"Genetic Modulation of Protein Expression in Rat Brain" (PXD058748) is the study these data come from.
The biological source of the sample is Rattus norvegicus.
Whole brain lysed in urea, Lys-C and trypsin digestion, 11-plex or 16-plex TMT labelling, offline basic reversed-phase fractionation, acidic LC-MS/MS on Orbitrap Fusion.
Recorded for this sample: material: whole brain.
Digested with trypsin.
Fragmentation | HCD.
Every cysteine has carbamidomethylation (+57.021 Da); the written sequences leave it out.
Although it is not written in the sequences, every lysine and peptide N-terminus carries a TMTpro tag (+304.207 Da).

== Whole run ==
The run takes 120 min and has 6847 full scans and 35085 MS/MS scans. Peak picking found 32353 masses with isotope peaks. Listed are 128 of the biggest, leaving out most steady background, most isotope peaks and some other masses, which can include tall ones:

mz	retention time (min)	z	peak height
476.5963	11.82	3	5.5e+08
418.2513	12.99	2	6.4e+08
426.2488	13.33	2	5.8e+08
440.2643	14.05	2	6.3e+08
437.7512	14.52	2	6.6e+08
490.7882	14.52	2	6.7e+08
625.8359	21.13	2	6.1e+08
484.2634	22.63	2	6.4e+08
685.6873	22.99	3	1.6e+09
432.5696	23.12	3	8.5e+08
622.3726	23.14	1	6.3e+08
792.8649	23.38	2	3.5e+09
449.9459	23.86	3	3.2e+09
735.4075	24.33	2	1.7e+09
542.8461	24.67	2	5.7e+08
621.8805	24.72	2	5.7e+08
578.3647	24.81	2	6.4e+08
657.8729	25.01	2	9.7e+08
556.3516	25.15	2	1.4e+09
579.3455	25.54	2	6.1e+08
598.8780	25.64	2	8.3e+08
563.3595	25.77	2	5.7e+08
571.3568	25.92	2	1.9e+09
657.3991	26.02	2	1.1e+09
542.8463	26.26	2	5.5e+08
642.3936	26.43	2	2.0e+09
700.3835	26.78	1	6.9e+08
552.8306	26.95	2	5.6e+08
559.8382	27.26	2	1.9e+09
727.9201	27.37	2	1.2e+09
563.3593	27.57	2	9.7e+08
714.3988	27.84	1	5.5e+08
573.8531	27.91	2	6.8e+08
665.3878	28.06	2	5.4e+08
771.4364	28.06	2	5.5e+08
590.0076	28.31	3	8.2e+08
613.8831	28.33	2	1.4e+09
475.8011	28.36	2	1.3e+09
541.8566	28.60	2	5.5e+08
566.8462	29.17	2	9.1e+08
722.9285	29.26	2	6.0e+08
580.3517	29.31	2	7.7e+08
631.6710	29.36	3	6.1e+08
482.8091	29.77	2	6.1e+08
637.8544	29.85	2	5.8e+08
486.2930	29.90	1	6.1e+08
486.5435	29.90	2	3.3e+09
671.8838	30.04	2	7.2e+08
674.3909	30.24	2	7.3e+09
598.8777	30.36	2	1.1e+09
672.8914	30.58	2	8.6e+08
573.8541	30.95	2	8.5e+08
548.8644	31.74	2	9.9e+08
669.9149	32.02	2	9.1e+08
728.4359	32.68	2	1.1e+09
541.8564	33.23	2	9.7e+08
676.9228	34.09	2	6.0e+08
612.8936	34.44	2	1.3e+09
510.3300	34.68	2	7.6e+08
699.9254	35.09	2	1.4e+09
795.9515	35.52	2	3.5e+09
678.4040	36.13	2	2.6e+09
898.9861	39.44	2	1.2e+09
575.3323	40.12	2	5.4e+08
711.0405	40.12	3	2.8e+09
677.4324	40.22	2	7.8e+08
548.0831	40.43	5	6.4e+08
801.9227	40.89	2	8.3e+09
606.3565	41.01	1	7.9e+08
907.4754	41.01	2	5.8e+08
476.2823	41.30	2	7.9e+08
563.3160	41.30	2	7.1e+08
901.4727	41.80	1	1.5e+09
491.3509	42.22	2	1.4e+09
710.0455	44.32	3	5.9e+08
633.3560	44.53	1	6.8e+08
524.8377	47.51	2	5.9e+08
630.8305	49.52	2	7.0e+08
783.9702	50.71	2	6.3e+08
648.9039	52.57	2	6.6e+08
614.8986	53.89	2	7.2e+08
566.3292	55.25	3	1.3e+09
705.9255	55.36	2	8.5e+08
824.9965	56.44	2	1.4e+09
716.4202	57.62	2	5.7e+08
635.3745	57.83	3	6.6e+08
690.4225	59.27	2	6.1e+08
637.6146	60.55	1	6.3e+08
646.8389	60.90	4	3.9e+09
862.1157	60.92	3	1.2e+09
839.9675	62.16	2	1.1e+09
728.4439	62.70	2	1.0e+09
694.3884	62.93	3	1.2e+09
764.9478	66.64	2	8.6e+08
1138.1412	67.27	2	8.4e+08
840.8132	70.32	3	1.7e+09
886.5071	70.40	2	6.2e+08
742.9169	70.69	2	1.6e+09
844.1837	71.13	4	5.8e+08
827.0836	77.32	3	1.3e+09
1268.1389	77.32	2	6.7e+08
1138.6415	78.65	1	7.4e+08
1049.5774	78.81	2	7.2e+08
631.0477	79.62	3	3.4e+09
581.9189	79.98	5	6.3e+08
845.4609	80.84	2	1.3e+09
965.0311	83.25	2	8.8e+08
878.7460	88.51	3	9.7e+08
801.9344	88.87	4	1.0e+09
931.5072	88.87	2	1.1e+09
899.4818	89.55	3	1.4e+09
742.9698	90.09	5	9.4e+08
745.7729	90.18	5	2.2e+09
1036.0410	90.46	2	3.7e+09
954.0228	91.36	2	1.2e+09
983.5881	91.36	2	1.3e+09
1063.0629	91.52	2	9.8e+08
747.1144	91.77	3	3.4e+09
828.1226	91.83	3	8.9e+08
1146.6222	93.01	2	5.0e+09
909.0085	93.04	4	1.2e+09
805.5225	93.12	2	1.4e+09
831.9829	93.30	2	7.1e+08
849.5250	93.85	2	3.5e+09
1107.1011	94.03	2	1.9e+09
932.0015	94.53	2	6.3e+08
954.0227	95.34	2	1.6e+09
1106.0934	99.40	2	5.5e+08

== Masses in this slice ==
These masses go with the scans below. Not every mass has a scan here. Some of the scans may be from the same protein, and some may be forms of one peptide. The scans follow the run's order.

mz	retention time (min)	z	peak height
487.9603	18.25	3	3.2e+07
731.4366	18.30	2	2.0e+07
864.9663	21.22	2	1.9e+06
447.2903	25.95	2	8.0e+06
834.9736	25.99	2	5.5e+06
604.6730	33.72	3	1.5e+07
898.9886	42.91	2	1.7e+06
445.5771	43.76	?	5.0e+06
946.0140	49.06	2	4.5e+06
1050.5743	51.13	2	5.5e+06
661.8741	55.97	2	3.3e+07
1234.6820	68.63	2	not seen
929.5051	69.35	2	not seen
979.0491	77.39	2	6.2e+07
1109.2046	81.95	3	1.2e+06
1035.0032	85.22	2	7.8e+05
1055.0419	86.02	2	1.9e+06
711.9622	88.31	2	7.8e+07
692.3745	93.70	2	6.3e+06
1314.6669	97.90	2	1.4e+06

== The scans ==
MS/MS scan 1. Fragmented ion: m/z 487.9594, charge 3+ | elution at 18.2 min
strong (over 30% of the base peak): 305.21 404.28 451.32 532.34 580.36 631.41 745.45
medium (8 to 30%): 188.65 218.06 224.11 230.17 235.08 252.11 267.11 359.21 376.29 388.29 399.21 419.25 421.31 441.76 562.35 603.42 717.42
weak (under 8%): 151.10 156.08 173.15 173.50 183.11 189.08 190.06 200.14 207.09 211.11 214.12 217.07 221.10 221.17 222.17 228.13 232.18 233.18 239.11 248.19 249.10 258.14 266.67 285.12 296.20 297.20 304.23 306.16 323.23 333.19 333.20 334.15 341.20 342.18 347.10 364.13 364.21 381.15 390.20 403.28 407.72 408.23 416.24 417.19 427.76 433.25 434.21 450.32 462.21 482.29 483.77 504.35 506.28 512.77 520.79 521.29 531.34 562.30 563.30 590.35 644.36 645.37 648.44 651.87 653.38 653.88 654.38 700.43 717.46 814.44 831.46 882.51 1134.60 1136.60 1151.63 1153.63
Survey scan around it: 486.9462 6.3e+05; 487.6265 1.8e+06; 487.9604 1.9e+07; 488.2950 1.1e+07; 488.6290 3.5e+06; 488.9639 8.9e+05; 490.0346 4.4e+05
Match: VQVNHEK, 99%
Annotated peaks: 200.14 is internal-QV-CO, 214.12 is internal-VN, 224.11 is internal-NH-CO, 228.13 is internal-QV, 239.11 is internal-HE-CO, 249.10 is internal-HE-H2O, 252.11 is internal-NH, 267.11 is internal-HE, 305.21 is whole tag, 342.18 is internal-QVN, 359.21 is y_3^2+, 376.29 is a_1, 381.15 is internal-NHE, 404.28 is b_1, 407.72 is y_4-NH3^2+, 416.24 is y_4^2+, 433.25 is b_5-NH3^2+, 441.76 is b_5^2+, 451.32 is y_1, 482.29 is prec-NH3^3+, 504.35 is a_2, 506.28 is b_6^2+, 520.79 is y_6-H2O^2+, 521.29 is y_6-NH3^2+, 532.34 is b_2, 562.35 is y_2-H2O, 580.36 is y_2, 603.42 is a_3, 631.41 is b_3, 717.42 is y_3, 717.46 is a_4, 745.45 is b_4, 814.44 is y_4-NH3, 831.46 is y_4, 882.51 is b_5

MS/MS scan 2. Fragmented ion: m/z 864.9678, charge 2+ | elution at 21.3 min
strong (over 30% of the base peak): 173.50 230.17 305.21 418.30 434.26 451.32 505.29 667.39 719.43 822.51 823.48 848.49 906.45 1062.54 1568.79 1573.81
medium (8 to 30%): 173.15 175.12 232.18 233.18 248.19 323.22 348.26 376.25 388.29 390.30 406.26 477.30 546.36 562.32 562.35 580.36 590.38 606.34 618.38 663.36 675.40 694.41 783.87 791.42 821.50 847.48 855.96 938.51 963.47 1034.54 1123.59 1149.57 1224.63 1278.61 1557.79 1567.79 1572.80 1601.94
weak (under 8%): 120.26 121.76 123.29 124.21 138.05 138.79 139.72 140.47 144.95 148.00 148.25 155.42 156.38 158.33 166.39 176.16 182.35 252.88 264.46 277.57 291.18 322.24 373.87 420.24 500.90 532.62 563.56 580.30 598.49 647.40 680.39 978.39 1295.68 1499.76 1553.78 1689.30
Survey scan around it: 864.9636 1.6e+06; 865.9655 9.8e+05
Match: EATGQDGVSEK, 99%
Annotated peaks: 305.21 is whole tag, 406.26 is a_1, 434.26 is b_1, 451.32 is y_1, 477.30 is a_2, 505.29 is b_2, 562.35 is y_2-H2O, 580.36 is y_2, 606.34 is b_3, 663.36 is b_4, 667.39 is y_3, 791.42 is b_5, 823.48 is y_5, 855.96 is prec-H2O^2+, 906.45 is b_6, 938.51 is y_6, 963.47 is b_7, 1034.54 is a_8, 1062.54 is b_8, 1123.59 is y_8, 1149.57 is b_9, 1224.63 is y_9, 1278.61 is b_10, 1295.68 is y_10

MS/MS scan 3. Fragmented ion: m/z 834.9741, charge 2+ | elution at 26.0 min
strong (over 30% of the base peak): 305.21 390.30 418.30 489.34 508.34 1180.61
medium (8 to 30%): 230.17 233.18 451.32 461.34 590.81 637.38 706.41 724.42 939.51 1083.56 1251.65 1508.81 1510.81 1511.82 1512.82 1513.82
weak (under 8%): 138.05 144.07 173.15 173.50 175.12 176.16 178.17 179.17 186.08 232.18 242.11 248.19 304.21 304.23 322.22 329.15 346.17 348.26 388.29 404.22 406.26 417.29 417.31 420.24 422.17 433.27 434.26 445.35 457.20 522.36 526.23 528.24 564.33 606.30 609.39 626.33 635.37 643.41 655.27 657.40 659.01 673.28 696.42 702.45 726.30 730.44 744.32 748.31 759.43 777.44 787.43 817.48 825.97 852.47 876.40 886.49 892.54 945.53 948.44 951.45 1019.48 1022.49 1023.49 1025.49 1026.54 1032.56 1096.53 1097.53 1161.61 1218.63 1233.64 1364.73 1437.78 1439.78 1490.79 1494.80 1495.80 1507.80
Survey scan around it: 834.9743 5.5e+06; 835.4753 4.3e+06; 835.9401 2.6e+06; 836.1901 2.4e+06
Match: LAPGSSQSEGK, 99%
Annotated peaks: 242.11 is internal-PGS, 305.21 is whole tag, 329.15 is internal-PGSS, 390.30 is a_1, 418.30 is b_1, 451.32 is y_1, 457.20 is internal-PGSSQ, 461.34 is a_2, 489.34 is b_2, 508.34 is y_2, 590.81 is y_9^2+, 626.33 is y_10^2+, 637.38 is y_3, 643.41 is b_4, 702.45 is a_5, 706.41 is y_4-H2O, 724.42 is y_4, 730.44 is b_5, 817.48 is b_6, 825.97 is prec-H2O^2+, 852.47 is y_5, 939.51 is y_6, 945.53 is b_7, 1026.54 is y_7, 1032.56 is b_8, 1083.56 is y_8, 1161.61 is b_9, 1180.61 is y_9, 1218.63 is b_10, 1233.64 is y_10-H2O, 1251.65 is y_10

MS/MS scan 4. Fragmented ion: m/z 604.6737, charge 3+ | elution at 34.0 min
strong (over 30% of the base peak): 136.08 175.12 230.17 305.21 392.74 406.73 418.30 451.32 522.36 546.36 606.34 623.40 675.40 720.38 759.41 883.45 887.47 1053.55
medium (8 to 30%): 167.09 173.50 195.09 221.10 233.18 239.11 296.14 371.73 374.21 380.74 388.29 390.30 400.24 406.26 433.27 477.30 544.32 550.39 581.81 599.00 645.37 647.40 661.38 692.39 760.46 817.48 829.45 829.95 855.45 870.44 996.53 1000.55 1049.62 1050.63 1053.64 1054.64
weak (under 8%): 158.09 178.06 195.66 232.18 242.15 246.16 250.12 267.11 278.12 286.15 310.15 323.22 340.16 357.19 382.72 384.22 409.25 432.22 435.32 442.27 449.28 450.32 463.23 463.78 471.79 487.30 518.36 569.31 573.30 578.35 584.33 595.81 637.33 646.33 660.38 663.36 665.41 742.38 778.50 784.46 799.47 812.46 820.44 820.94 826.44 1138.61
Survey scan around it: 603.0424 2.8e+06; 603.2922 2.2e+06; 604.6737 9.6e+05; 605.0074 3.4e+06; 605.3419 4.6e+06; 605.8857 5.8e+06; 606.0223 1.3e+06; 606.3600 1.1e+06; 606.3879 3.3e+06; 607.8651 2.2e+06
Match: IQEHLQNTGLAQR, 99%
Annotated peaks: 158.09 is y_1-NH3, 175.12 is y_1, 242.15 is internal-GLA, 286.15 is y_2-NH3, 305.21 is whole tag, 357.19 is y_3-NH3, 374.21 is y_3, 390.30 is a_1, 406.73 is b_4^2+, 418.30 is b_1, 487.30 is y_4, 518.36 is a_2, 544.32 is y_5, 546.36 is b_2, 569.31 is y_10^2+, 584.33 is b_7^2+, 599.00 is prec-NH3^3+, 645.37 is y_6, 647.40 is a_3, 663.36 is b_9^2+, 675.40 is b_3, 742.38 is y_7-NH3, 759.41 is y_7, 784.46 is a_4, 812.46 is b_4, 870.44 is y_8-NH3, 887.47 is y_8, 1000.55 is y_9

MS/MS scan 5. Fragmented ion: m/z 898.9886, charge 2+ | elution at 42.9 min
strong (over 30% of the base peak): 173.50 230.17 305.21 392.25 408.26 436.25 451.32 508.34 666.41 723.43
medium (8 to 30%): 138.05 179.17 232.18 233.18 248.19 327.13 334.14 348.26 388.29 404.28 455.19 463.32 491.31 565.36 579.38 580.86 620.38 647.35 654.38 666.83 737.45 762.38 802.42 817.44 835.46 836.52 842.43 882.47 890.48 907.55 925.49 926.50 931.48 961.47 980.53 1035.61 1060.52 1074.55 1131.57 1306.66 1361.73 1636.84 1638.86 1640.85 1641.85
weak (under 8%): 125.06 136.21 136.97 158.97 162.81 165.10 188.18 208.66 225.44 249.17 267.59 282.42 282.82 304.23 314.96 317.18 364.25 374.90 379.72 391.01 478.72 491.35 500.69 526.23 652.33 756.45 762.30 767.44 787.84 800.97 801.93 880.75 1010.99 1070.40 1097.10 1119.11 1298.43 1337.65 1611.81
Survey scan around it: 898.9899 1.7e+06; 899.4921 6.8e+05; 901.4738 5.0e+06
Match: MPNDQALGSAGK, 90%
Annotated peaks: 305.21 is whole tag, 327.13 is internal-PND, 408.26 is a_1, 436.25 is b_1, 451.32 is y_1, 455.19 is internal-PNDQ, 491.31 is y_2-NH3, 508.34 is y_2, 526.23 is internal-PNDQA, 579.38 is y_3, 647.35 is b_3, 666.41 is y_4, 723.43 is y_5, 762.38 is b_4, 836.52 is y_6, 890.48 is prec-NH3^2+, 907.55 is y_7, 961.47 is b_6, 1035.61 is y_8, 1074.55 is b_7, 1361.73 is y_11

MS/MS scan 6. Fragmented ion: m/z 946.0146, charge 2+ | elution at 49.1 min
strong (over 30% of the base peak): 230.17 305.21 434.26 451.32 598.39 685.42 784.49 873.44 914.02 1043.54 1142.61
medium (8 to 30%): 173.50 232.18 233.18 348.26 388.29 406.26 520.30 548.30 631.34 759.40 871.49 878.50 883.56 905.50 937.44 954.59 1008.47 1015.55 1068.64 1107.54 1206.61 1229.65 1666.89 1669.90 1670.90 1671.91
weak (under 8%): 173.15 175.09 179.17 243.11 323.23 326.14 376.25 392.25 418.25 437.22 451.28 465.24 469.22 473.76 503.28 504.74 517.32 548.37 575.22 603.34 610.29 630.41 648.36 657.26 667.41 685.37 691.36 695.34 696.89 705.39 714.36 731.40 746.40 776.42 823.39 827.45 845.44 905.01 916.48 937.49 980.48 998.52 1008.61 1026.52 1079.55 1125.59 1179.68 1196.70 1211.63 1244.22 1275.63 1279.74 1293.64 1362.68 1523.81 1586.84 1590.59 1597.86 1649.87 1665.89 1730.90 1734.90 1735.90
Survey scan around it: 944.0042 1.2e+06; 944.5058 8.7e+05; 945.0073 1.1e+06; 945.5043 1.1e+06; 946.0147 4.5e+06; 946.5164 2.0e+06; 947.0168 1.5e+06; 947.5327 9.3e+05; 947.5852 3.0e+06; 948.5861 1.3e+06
Match: ENM(ox)QNAVVSFK, 99%
Annotated peaks: 243.11 is internal-QN, 305.21 is whole tag, 406.26 is a_1, 434.26 is b_1, 451.32 is y_1, 520.30 is a_2, 548.30 is b_2, 598.39 is y_2, 631.34 is b_3-CH4SO, 667.41 is y_3-H2O, 685.42 is y_3, 695.34 is b_3, 759.40 is b_4-CH4SO, 784.49 is y_4, 823.39 is b_4, 873.44 is b_5-CH4SO, 883.56 is y_5, 914.02 is prec-CH4SO^2+, 937.44 is b_5, 937.49 is prec-NH3^2+, 954.59 is y_6, 980.48 is a_6, 1008.47 is b_6, 1043.54 is b_7-CH4SO, 1068.64 is y_7, 1079.55 is a_7, 1107.54 is b_7, 1142.61 is b_8-CH4SO, 1179.68 is y_8-NH3, 1196.70 is y_8, 1206.61 is b_8, 1229.65 is b_9-CH4SO, 1275.63 is b_9-H2O, 1279.74 is y_9-CH4SO, 1293.64 is b_9

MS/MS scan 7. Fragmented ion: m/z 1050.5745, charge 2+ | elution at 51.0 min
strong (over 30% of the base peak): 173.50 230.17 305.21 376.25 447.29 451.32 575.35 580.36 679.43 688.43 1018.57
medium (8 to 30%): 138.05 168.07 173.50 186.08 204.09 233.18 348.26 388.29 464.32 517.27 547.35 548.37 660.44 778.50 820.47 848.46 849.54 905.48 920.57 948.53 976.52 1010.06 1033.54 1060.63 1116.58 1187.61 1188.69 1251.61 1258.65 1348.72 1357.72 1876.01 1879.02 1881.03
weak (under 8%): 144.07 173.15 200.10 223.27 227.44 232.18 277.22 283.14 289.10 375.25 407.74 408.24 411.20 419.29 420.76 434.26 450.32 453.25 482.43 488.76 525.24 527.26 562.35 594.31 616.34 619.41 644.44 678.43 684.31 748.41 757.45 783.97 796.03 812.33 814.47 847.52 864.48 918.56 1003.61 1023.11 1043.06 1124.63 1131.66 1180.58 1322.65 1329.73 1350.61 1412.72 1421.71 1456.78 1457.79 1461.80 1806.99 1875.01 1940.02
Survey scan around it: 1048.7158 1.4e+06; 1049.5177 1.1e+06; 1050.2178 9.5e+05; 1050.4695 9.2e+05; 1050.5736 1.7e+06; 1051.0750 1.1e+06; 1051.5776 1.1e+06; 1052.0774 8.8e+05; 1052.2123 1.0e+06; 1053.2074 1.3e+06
Match: AAQLCGAGM(ox)AAVVEK, 99%
Annotated peaks: 200.10 is internal-AQ, 289.10 is internal-CGA, 305.21 is whole tag, 348.26 is a_1, 376.25 is b_1, 419.29 is a_2, 447.29 is b_2, 451.32 is y_1, 547.35 is a_3, 562.35 is y_2-H2O, 575.35 is b_3, 580.36 is y_2, 660.44 is a_4, 679.43 is y_3, 688.43 is b_4, 778.50 is y_4, 820.47 is a_5, 848.46 is b_5, 849.54 is y_5, 905.48 is b_6, 920.57 is y_6, 948.53 is a_7, 976.52 is b_7, 1003.61 is y_7-CH4SO, 1018.57 is prec-CH4SO^2+, 1033.54 is b_8, 1060.63 is y_8-CH4SO, 1116.58 is b_9-CH4SO, 1124.63 is y_8, 1131.66 is y_9-CH4SO, 1180.58 is b_9, 1187.61 is b_10-CH4SO, 1188.69 is y_10-CH4SO, 1251.61 is b_10, 1258.65 is b_11-CH4SO, 1322.65 is b_11, 1348.72 is y_11-CH4SO, 1357.72 is b_12-CH4SO, 1412.72 is y_11, 1421.71 is b_12, 1456.78 is b_13-CH4SO, 1457.79 is b_13-CH4SO M+1, 1461.80 is y_12-CH4SO

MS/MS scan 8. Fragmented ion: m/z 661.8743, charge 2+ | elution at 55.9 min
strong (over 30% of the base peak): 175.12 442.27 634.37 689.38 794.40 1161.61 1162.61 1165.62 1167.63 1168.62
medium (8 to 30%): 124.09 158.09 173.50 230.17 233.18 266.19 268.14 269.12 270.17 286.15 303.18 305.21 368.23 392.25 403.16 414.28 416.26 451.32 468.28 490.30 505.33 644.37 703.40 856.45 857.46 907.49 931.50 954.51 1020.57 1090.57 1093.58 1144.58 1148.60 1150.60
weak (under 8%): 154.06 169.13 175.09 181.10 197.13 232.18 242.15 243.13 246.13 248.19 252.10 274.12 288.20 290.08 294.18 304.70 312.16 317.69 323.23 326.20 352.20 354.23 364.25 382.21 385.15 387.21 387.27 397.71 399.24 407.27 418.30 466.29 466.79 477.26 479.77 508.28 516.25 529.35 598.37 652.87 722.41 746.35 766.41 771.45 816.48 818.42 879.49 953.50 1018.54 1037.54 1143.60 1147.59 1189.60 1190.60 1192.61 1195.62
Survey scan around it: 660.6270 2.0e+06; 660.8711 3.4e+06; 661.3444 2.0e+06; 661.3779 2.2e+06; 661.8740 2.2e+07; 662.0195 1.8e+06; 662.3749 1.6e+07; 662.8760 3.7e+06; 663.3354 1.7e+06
Match: SLECIIQR, 99%
Annotated peaks: 158.09 is y_1-NH3, 175.12 is y_1, 286.15 is y_2-NH3, 303.18 is y_2, 305.21 is whole tag, 364.25 is a_1, 385.15 is internal-LEC-H2O, 387.21 is internal-CII, 392.25 is b_1, 399.24 is y_3-NH3, 403.16 is internal-LEC, 416.26 is y_3, 505.33 is b_2, 516.25 is internal-LECI, 529.35 is y_4, 634.37 is b_3, 652.87 is prec-H2O^2+, 689.38 is y_5, 766.41 is a_4, 794.40 is b_4, 818.42 is y_6, 879.49 is a_5, 907.49 is b_5, 931.50 is y_7, 1020.57 is b_6

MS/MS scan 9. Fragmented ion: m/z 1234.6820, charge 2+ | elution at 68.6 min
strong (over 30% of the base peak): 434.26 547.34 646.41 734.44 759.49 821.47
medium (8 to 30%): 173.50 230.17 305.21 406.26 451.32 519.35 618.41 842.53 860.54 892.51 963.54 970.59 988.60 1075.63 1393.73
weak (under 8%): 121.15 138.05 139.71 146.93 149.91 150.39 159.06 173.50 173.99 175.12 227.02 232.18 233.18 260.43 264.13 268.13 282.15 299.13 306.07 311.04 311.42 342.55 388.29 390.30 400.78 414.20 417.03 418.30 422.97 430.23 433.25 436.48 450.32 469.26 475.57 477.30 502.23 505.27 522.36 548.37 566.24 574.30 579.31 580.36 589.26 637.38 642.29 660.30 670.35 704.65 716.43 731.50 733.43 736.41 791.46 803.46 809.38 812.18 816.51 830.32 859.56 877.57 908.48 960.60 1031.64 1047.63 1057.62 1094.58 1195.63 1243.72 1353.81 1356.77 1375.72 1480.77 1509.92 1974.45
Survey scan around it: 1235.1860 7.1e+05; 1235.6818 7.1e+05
Match: EIVLTQSPTTMAASPGEK, 99%
Annotated peaks: 305.21 is whole tag, 406.26 is a_1, 414.20 is internal-TQSP, 430.23 is internal-LTQS, 434.26 is b_1, 451.32 is y_1, 502.23 is internal-PTTMA, 519.35 is a_2, 547.34 is b_2, 580.36 is y_2, 618.41 is a_3, 637.38 is y_3, 646.41 is b_3, 716.43 is y_4-H2O, 731.50 is a_4, 734.44 is y_4, 759.49 is b_4, 803.46 is y_5-H2O, 821.47 is y_5, 842.53 is b_5-H2O, 860.54 is b_5, 892.51 is y_6, 960.60 is a_6, 963.54 is y_7, 970.59 is b_6-H2O, 988.60 is b_6, 1047.63 is a_7, 1057.62 is b_7-H2O, 1075.63 is b_7, 1094.58 is y_8, 1195.63 is y_9, 1356.77 is b_10-H2O, 1375.72 is y_11-H2O, 1393.73 is y_11, 1480.77 is y_12

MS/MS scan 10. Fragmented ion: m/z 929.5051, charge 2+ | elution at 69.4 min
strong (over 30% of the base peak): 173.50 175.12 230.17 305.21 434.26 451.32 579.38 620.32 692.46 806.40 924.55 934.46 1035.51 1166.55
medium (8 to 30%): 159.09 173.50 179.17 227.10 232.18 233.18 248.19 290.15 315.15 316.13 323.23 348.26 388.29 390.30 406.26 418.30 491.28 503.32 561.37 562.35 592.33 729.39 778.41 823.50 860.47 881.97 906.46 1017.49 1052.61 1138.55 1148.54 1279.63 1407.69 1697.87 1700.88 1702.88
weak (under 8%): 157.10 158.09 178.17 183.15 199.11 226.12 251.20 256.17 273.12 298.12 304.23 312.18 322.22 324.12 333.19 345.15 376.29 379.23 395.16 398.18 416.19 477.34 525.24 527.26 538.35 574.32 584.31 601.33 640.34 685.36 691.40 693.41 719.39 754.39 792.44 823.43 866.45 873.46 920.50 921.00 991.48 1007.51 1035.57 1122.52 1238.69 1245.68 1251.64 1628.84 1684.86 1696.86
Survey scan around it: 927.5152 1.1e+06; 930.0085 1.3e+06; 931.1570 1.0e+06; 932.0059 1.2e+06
Match: EGEWQTMIQK, 99%
Annotated peaks: 159.09 is imm W, 305.21 is whole tag, 315.15 is internal-WQ, 398.18 is internal-WQT-H2O, 406.26 is a_1, 416.19 is internal-WQT, 434.26 is b_1, 451.32 is y_1, 491.28 is b_2, 561.37 is y_2-H2O, 562.35 is y_2-NH3, 579.38 is y_2, 592.33 is a_3, 620.32 is b_3, 692.46 is y_3, 778.41 is a_4, 806.40 is b_4, 823.50 is y_4, 906.46 is a_5, 920.50 is prec-H2O^2+, 921.00 is prec-NH3^2+, 924.55 is y_5, 934.46 is b_5, 1007.51 is a_6, 1017.49 is b_6-H2O, 1035.51 is b_6, 1035.57 is y_6-NH3, 1052.61 is y_6, 1138.55 is a_7, 1148.54 is b_7-H2O, 1166.55 is b_7, 1238.69 is y_7, 1251.64 is a_8, 1279.63 is b_8, 1407.69 is b_9

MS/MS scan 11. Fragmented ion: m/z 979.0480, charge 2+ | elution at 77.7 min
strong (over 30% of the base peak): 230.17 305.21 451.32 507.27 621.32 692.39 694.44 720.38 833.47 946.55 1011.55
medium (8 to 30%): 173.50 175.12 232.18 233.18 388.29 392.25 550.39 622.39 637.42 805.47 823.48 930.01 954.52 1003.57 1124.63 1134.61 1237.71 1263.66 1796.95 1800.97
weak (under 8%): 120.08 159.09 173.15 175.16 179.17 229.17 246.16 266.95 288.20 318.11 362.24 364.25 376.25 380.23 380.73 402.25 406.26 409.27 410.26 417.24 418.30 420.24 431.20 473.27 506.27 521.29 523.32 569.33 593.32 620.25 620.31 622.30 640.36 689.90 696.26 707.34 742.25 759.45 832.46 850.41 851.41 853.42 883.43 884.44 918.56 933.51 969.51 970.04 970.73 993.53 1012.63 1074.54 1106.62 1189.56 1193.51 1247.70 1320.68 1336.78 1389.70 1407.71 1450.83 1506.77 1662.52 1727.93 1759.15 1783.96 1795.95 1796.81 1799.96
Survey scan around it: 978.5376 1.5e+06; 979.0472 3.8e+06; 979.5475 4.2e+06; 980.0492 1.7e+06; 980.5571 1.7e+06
Match: SDNVLLGMEGSVK, 99%
Annotated peaks: 305.21 is whole tag, 318.11 is internal-GME, 364.25 is a_1, 392.25 is b_1, 431.20 is internal-LGME, 451.32 is y_1, 507.27 is b_2, 550.39 is y_2, 593.32 is a_3, 621.32 is b_3, 637.42 is y_3, 692.39 is a_4, 694.44 is y_4, 720.38 is b_4, 805.47 is y_5-H2O, 823.48 is y_5, 833.47 is b_5, 918.56 is a_6, 946.55 is b_6, 954.52 is y_6, 970.04 is prec-H2O^2+, 993.53 is y_7-H2O, 1003.57 is b_7, 1011.55 is y_7, 1106.62 is y_8-H2O, 1124.63 is y_8, 1134.61 is b_8, 1237.71 is y_9, 1263.66 is b_9, 1320.68 is b_10, 1336.78 is y_10, 1389.70 is b_11-H2O, 1407.71 is b_11, 1450.83 is y_11, 1506.77 is b_12

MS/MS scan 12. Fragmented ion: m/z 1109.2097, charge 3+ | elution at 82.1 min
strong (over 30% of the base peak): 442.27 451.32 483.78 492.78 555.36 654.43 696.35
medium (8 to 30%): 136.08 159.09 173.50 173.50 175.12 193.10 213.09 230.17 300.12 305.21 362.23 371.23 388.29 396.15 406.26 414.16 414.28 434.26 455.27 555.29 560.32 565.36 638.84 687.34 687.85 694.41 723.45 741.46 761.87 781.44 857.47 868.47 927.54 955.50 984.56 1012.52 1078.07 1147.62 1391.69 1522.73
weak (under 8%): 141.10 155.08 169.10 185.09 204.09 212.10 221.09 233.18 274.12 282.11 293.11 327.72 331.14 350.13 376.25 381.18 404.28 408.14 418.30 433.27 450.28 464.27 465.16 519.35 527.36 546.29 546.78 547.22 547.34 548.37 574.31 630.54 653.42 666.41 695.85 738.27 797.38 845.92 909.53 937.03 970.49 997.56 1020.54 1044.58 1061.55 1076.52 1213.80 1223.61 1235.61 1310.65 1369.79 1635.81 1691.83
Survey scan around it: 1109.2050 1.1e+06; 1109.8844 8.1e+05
Match: HIVSWGYEDMLPAPDSNPGSSSENK, 99%
Annotated peaks: 136.08 is imm Y, 141.10 is internal-PA-CO, 155.08 is internal-PG, 159.09 is imm W, 169.10 is internal-PA, 185.09 is internal-PD-CO, 193.10 is internal-GY-CO, 212.10 is internal-NP, 213.09 is internal-PD, 221.09 is internal-GY, 274.12 is internal-SW, 282.11 is internal-PDS-H2O, 293.11 is internal-YE, 300.12 is internal-PDS, 305.21 is whole tag, 327.72 is b_3^2+, 331.14 is internal-SWG, 350.13 is internal-GYE, 362.23 is b_4-H2O^2+, 371.23 is b_4^2+, 381.18 is internal-PAPD, 408.14 is internal-YED, 414.16 is internal-PDSN, 414.28 is a_1, 442.27 is b_1, 451.32 is y_1, 455.27 is b_5-H2O^2+, 464.27 is b_5^2+, 465.16 is internal-GYED, 483.78 is b_6-H2O^2+, 492.78 is b_6^2+, 527.36 is a_2, 546.29 is y_8-H2O^2+, 546.78 is y_8-NH3^2+, 555.29 is y_8^2+, 555.36 is b_2, 565.36 is y_2, 574.31 is b_7^2+, 638.84 is b_8^2+, 654.43 is b_3, 687.34 is b_9-H2O^2+, 687.85 is b_9-H2O^2+ M+1, 694.41 is y_3, 696.35 is b_9^2+, 723.45 is b_4-H2O, 741.46 is b_4, 761.87 is b_10^2+, 781.44 is y_4, 797.38 is y_13^2+, 845.92 is y_14^2+, 868.47 is y_5, 909.53 is b_5-H2O, 927.54 is b_5, 955.50 is y_6, 984.56 is b_6, 1012.52 is y_7, 1147.62 is b_7, 1223.61 is y_9, 1310.65 is y_10, 1391.69 is b_9, 1522.73 is b_10, 1635.81 is b_11

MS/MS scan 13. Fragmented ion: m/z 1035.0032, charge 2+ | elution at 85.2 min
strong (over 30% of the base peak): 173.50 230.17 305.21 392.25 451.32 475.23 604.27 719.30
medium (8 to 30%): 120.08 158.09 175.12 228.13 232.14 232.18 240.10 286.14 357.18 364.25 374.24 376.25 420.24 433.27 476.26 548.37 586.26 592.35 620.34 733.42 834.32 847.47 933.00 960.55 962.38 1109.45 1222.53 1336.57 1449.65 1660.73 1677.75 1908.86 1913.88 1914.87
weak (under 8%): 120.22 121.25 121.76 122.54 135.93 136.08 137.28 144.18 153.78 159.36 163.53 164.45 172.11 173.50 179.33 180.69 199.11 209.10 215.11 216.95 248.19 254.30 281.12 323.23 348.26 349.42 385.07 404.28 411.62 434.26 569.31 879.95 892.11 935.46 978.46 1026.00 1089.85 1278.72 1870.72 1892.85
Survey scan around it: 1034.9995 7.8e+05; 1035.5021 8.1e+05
Match: SPMLNLFQDDEGGEGR, 99%
Annotated peaks: 120.08 is imm F, 158.09 is y_1-NH3, 175.12 is y_1, 215.11 is y_2-NH3, 228.13 is internal-LN, 232.14 is y_2, 305.21 is whole tag, 364.25 is a_1, 392.25 is b_1, 475.23 is y_5, 569.31 is internal-PMLNL, 586.26 is y_6-H2O, 592.35 is a_3, 604.27 is y_6, 620.34 is b_3, 719.30 is y_7, 733.42 is b_4, 834.32 is y_8, 847.47 is b_5, 960.55 is b_6, 962.38 is y_9, 1026.00 is prec-H2O^2+, 1109.45 is y_10, 1222.53 is y_11, 1336.57 is y_12, 1449.65 is y_13, 1660.73 is y_15-NH3, 1677.75 is y_15

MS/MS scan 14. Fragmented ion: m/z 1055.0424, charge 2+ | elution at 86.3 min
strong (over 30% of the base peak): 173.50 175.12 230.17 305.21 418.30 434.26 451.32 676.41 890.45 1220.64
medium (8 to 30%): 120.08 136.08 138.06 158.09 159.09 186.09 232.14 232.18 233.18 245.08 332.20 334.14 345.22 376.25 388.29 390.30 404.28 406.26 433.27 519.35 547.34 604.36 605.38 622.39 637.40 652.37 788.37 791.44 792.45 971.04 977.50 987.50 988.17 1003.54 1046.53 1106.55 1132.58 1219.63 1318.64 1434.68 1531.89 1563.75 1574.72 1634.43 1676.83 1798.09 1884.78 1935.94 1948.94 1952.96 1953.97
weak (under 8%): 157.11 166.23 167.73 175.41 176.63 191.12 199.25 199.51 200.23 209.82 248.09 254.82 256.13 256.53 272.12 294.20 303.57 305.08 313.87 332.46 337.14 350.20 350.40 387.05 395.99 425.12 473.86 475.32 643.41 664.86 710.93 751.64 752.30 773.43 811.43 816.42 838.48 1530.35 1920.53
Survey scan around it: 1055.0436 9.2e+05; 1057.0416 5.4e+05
Match: ELGNGDIEGEDAFLLGR, 99%
Annotated peaks: 120.08 is imm F, 157.11 is y_1-H2O, 158.09 is y_1-NH3, 175.12 is y_1, 232.14 is y_2, 305.21 is whole tag, 332.20 is internal-AFL, 334.14 is internal-DAF, 345.22 is y_3, 406.26 is a_1, 434.26 is b_1, 519.35 is a_2, 547.34 is b_2, 604.36 is b_3, 605.38 is y_5, 676.41 is y_6, 773.43 is y_7-H2O, 791.44 is y_7, 890.45 is b_6, 977.50 is y_9, 1003.54 is b_7, 1046.53 is prec-NH3^2+, 1106.55 is y_10, 1132.58 is b_8, 1219.63 is y_11, 1220.64 is y_11 M+1, 1318.64 is b_10

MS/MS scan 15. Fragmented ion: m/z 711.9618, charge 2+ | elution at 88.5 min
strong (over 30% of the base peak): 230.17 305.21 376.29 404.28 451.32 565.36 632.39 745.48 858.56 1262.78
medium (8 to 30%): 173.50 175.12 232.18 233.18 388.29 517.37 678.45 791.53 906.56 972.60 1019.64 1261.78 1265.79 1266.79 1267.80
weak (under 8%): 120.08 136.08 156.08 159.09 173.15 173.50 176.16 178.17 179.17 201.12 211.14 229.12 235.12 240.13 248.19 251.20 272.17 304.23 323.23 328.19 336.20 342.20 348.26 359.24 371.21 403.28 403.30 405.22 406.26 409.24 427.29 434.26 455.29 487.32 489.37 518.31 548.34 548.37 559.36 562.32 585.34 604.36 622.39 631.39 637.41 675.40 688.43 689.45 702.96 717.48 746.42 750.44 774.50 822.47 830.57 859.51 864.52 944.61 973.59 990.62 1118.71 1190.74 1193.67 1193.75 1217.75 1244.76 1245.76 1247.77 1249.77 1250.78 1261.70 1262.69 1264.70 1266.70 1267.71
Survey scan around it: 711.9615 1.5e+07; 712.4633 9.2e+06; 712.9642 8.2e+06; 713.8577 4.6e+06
Match: VIDIINK, 50%; or VLDLINK, 35%; or something unlisted, 15%
Annotated peaks for the first candidate: 201.12 is internal-ID-CO, 229.12 is internal-ID, 305.21 is whole tag, 342.20 is internal-IDI, 376.29 is a_1, 404.28 is b_1, 451.32 is y_1, 455.29 is internal-IDII, 489.37 is a_2, 517.37 is b_2, 548.34 is y_2-NH3, 565.36 is y_2, 632.39 is b_3, 678.45 is y_3, 702.96 is prec-H2O^2+, 717.48 is a_4, 745.48 is b_4, 774.50 is y_4-NH3, 791.53 is y_4, 830.57 is a_5, 858.56 is b_5, 906.56 is y_5, 944.61 is a_6, 972.60 is b_6, 1019.64 is y_6

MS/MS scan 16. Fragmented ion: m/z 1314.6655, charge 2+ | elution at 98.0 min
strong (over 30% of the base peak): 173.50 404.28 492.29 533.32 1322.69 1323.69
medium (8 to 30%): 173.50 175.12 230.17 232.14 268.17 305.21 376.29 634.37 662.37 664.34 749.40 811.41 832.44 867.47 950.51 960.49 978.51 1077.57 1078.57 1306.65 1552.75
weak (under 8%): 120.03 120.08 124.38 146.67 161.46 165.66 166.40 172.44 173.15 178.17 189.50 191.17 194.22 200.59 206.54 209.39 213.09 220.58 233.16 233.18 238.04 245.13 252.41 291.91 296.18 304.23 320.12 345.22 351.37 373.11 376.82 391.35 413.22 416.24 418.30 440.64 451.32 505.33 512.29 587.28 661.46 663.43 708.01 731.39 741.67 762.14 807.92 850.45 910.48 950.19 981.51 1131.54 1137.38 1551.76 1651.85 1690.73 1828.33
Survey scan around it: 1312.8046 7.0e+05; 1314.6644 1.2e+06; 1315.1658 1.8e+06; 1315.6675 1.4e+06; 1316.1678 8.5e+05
Match: VEESTQVGGDPFPAVFGDFLGR, 99%
Annotated peaks: 120.08 is imm F, 175.12 is y_1, 213.09 is internal-DP, 232.14 is y_2, 245.13 is internal-PF, 268.17 is internal-PAV, 305.21 is whole tag, 320.12 is internal-FGD, 345.22 is y_3, 376.29 is a_1, 404.28 is b_1, 413.22 is internal-PFPA, 492.29 is y_4, 505.33 is a_2, 512.29 is internal-PFPAV, 533.32 is b_2, 587.28 is internal-PAVFGD, 634.37 is a_3, 662.37 is b_3, 664.34 is y_6, 731.39 is b_4-H2O, 749.40 is b_4, 811.41 is y_7, 832.44 is b_5-H2O, 850.45 is b_5, 910.48 is y_8, 950.51 is a_6, 960.49 is b_6-H2O, 978.51 is b_6, 981.51 is y_9, 1077.57 is b_7, 1078.57 is y_10, 1306.65 is b_10, 1322.69 is y_12, 1323.69 is y_12 M+1, 1551.76 is y_15, 1552.75 is y_15 M+1

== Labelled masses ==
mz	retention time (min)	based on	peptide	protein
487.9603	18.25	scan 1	VQVNHEK	Hk1
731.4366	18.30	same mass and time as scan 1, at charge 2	VQVNHEK	Hk1
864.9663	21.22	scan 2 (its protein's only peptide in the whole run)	EATGQDGVSEK	Chn3 (rests on one peptide)
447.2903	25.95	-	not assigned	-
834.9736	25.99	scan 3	LAPGSSQSEGK	Luzp1
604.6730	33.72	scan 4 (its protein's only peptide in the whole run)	IQEHLQNTGLAQR	Htt (rests on one peptide)
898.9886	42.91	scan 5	MPNDQALGSAGK	Neo1
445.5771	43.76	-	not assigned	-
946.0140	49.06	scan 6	ENM(ox)QNAVVSFK	Plcl2
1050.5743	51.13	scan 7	AAQLCGAGM(ox)AAVVEK	Hk1
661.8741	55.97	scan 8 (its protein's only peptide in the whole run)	SLECIIQR	Inpp4a (rests on one peptide)
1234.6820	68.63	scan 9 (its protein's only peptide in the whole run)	EIVLTQSPTTMAASPGEK	RCG64263 (A6KN01) (rests on one peptide)
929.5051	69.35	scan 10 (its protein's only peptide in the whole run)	EGEWQTMIQK	Ranbp9 (rests on one peptide)
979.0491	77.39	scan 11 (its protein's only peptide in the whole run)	SDNVLLGMEGSVK	Pak2 (rests on one peptide)
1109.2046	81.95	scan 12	HIVSWGYEDMLPAPDSNPGSSSENK	Hectd4
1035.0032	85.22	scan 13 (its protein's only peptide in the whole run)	SPMLNLFQDDEGGEGR	Glra1 (rests on one peptide)
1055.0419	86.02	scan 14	ELGNGDIEGEDAFLLGR	Luzp1
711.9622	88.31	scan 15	VIDIINK (I or L uncertain)	Plcl2
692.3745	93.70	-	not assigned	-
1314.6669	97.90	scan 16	VEESTQVGGDPFPAVFGDFLGR	Flnc

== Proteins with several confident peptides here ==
- Scans 1 and 7: 2 peptides of Hexokinase-1 (Hk1, P05708). These scans cover residues 95-101 and 830-844 of its 918 residues.
- Scans 3 and 14: 2 peptides of Leucine zipper protein 1 (Luzp1, Q9ESV1). These scans cover residues 353-369 and 456-466 of its 1051 residues.
- Scans 6 and 15: 2 peptides of Phosphoinositide phospholipase C (Plcl2, F1M324). These scans cover residues 500-506 and 936-946 of its 1128 residues.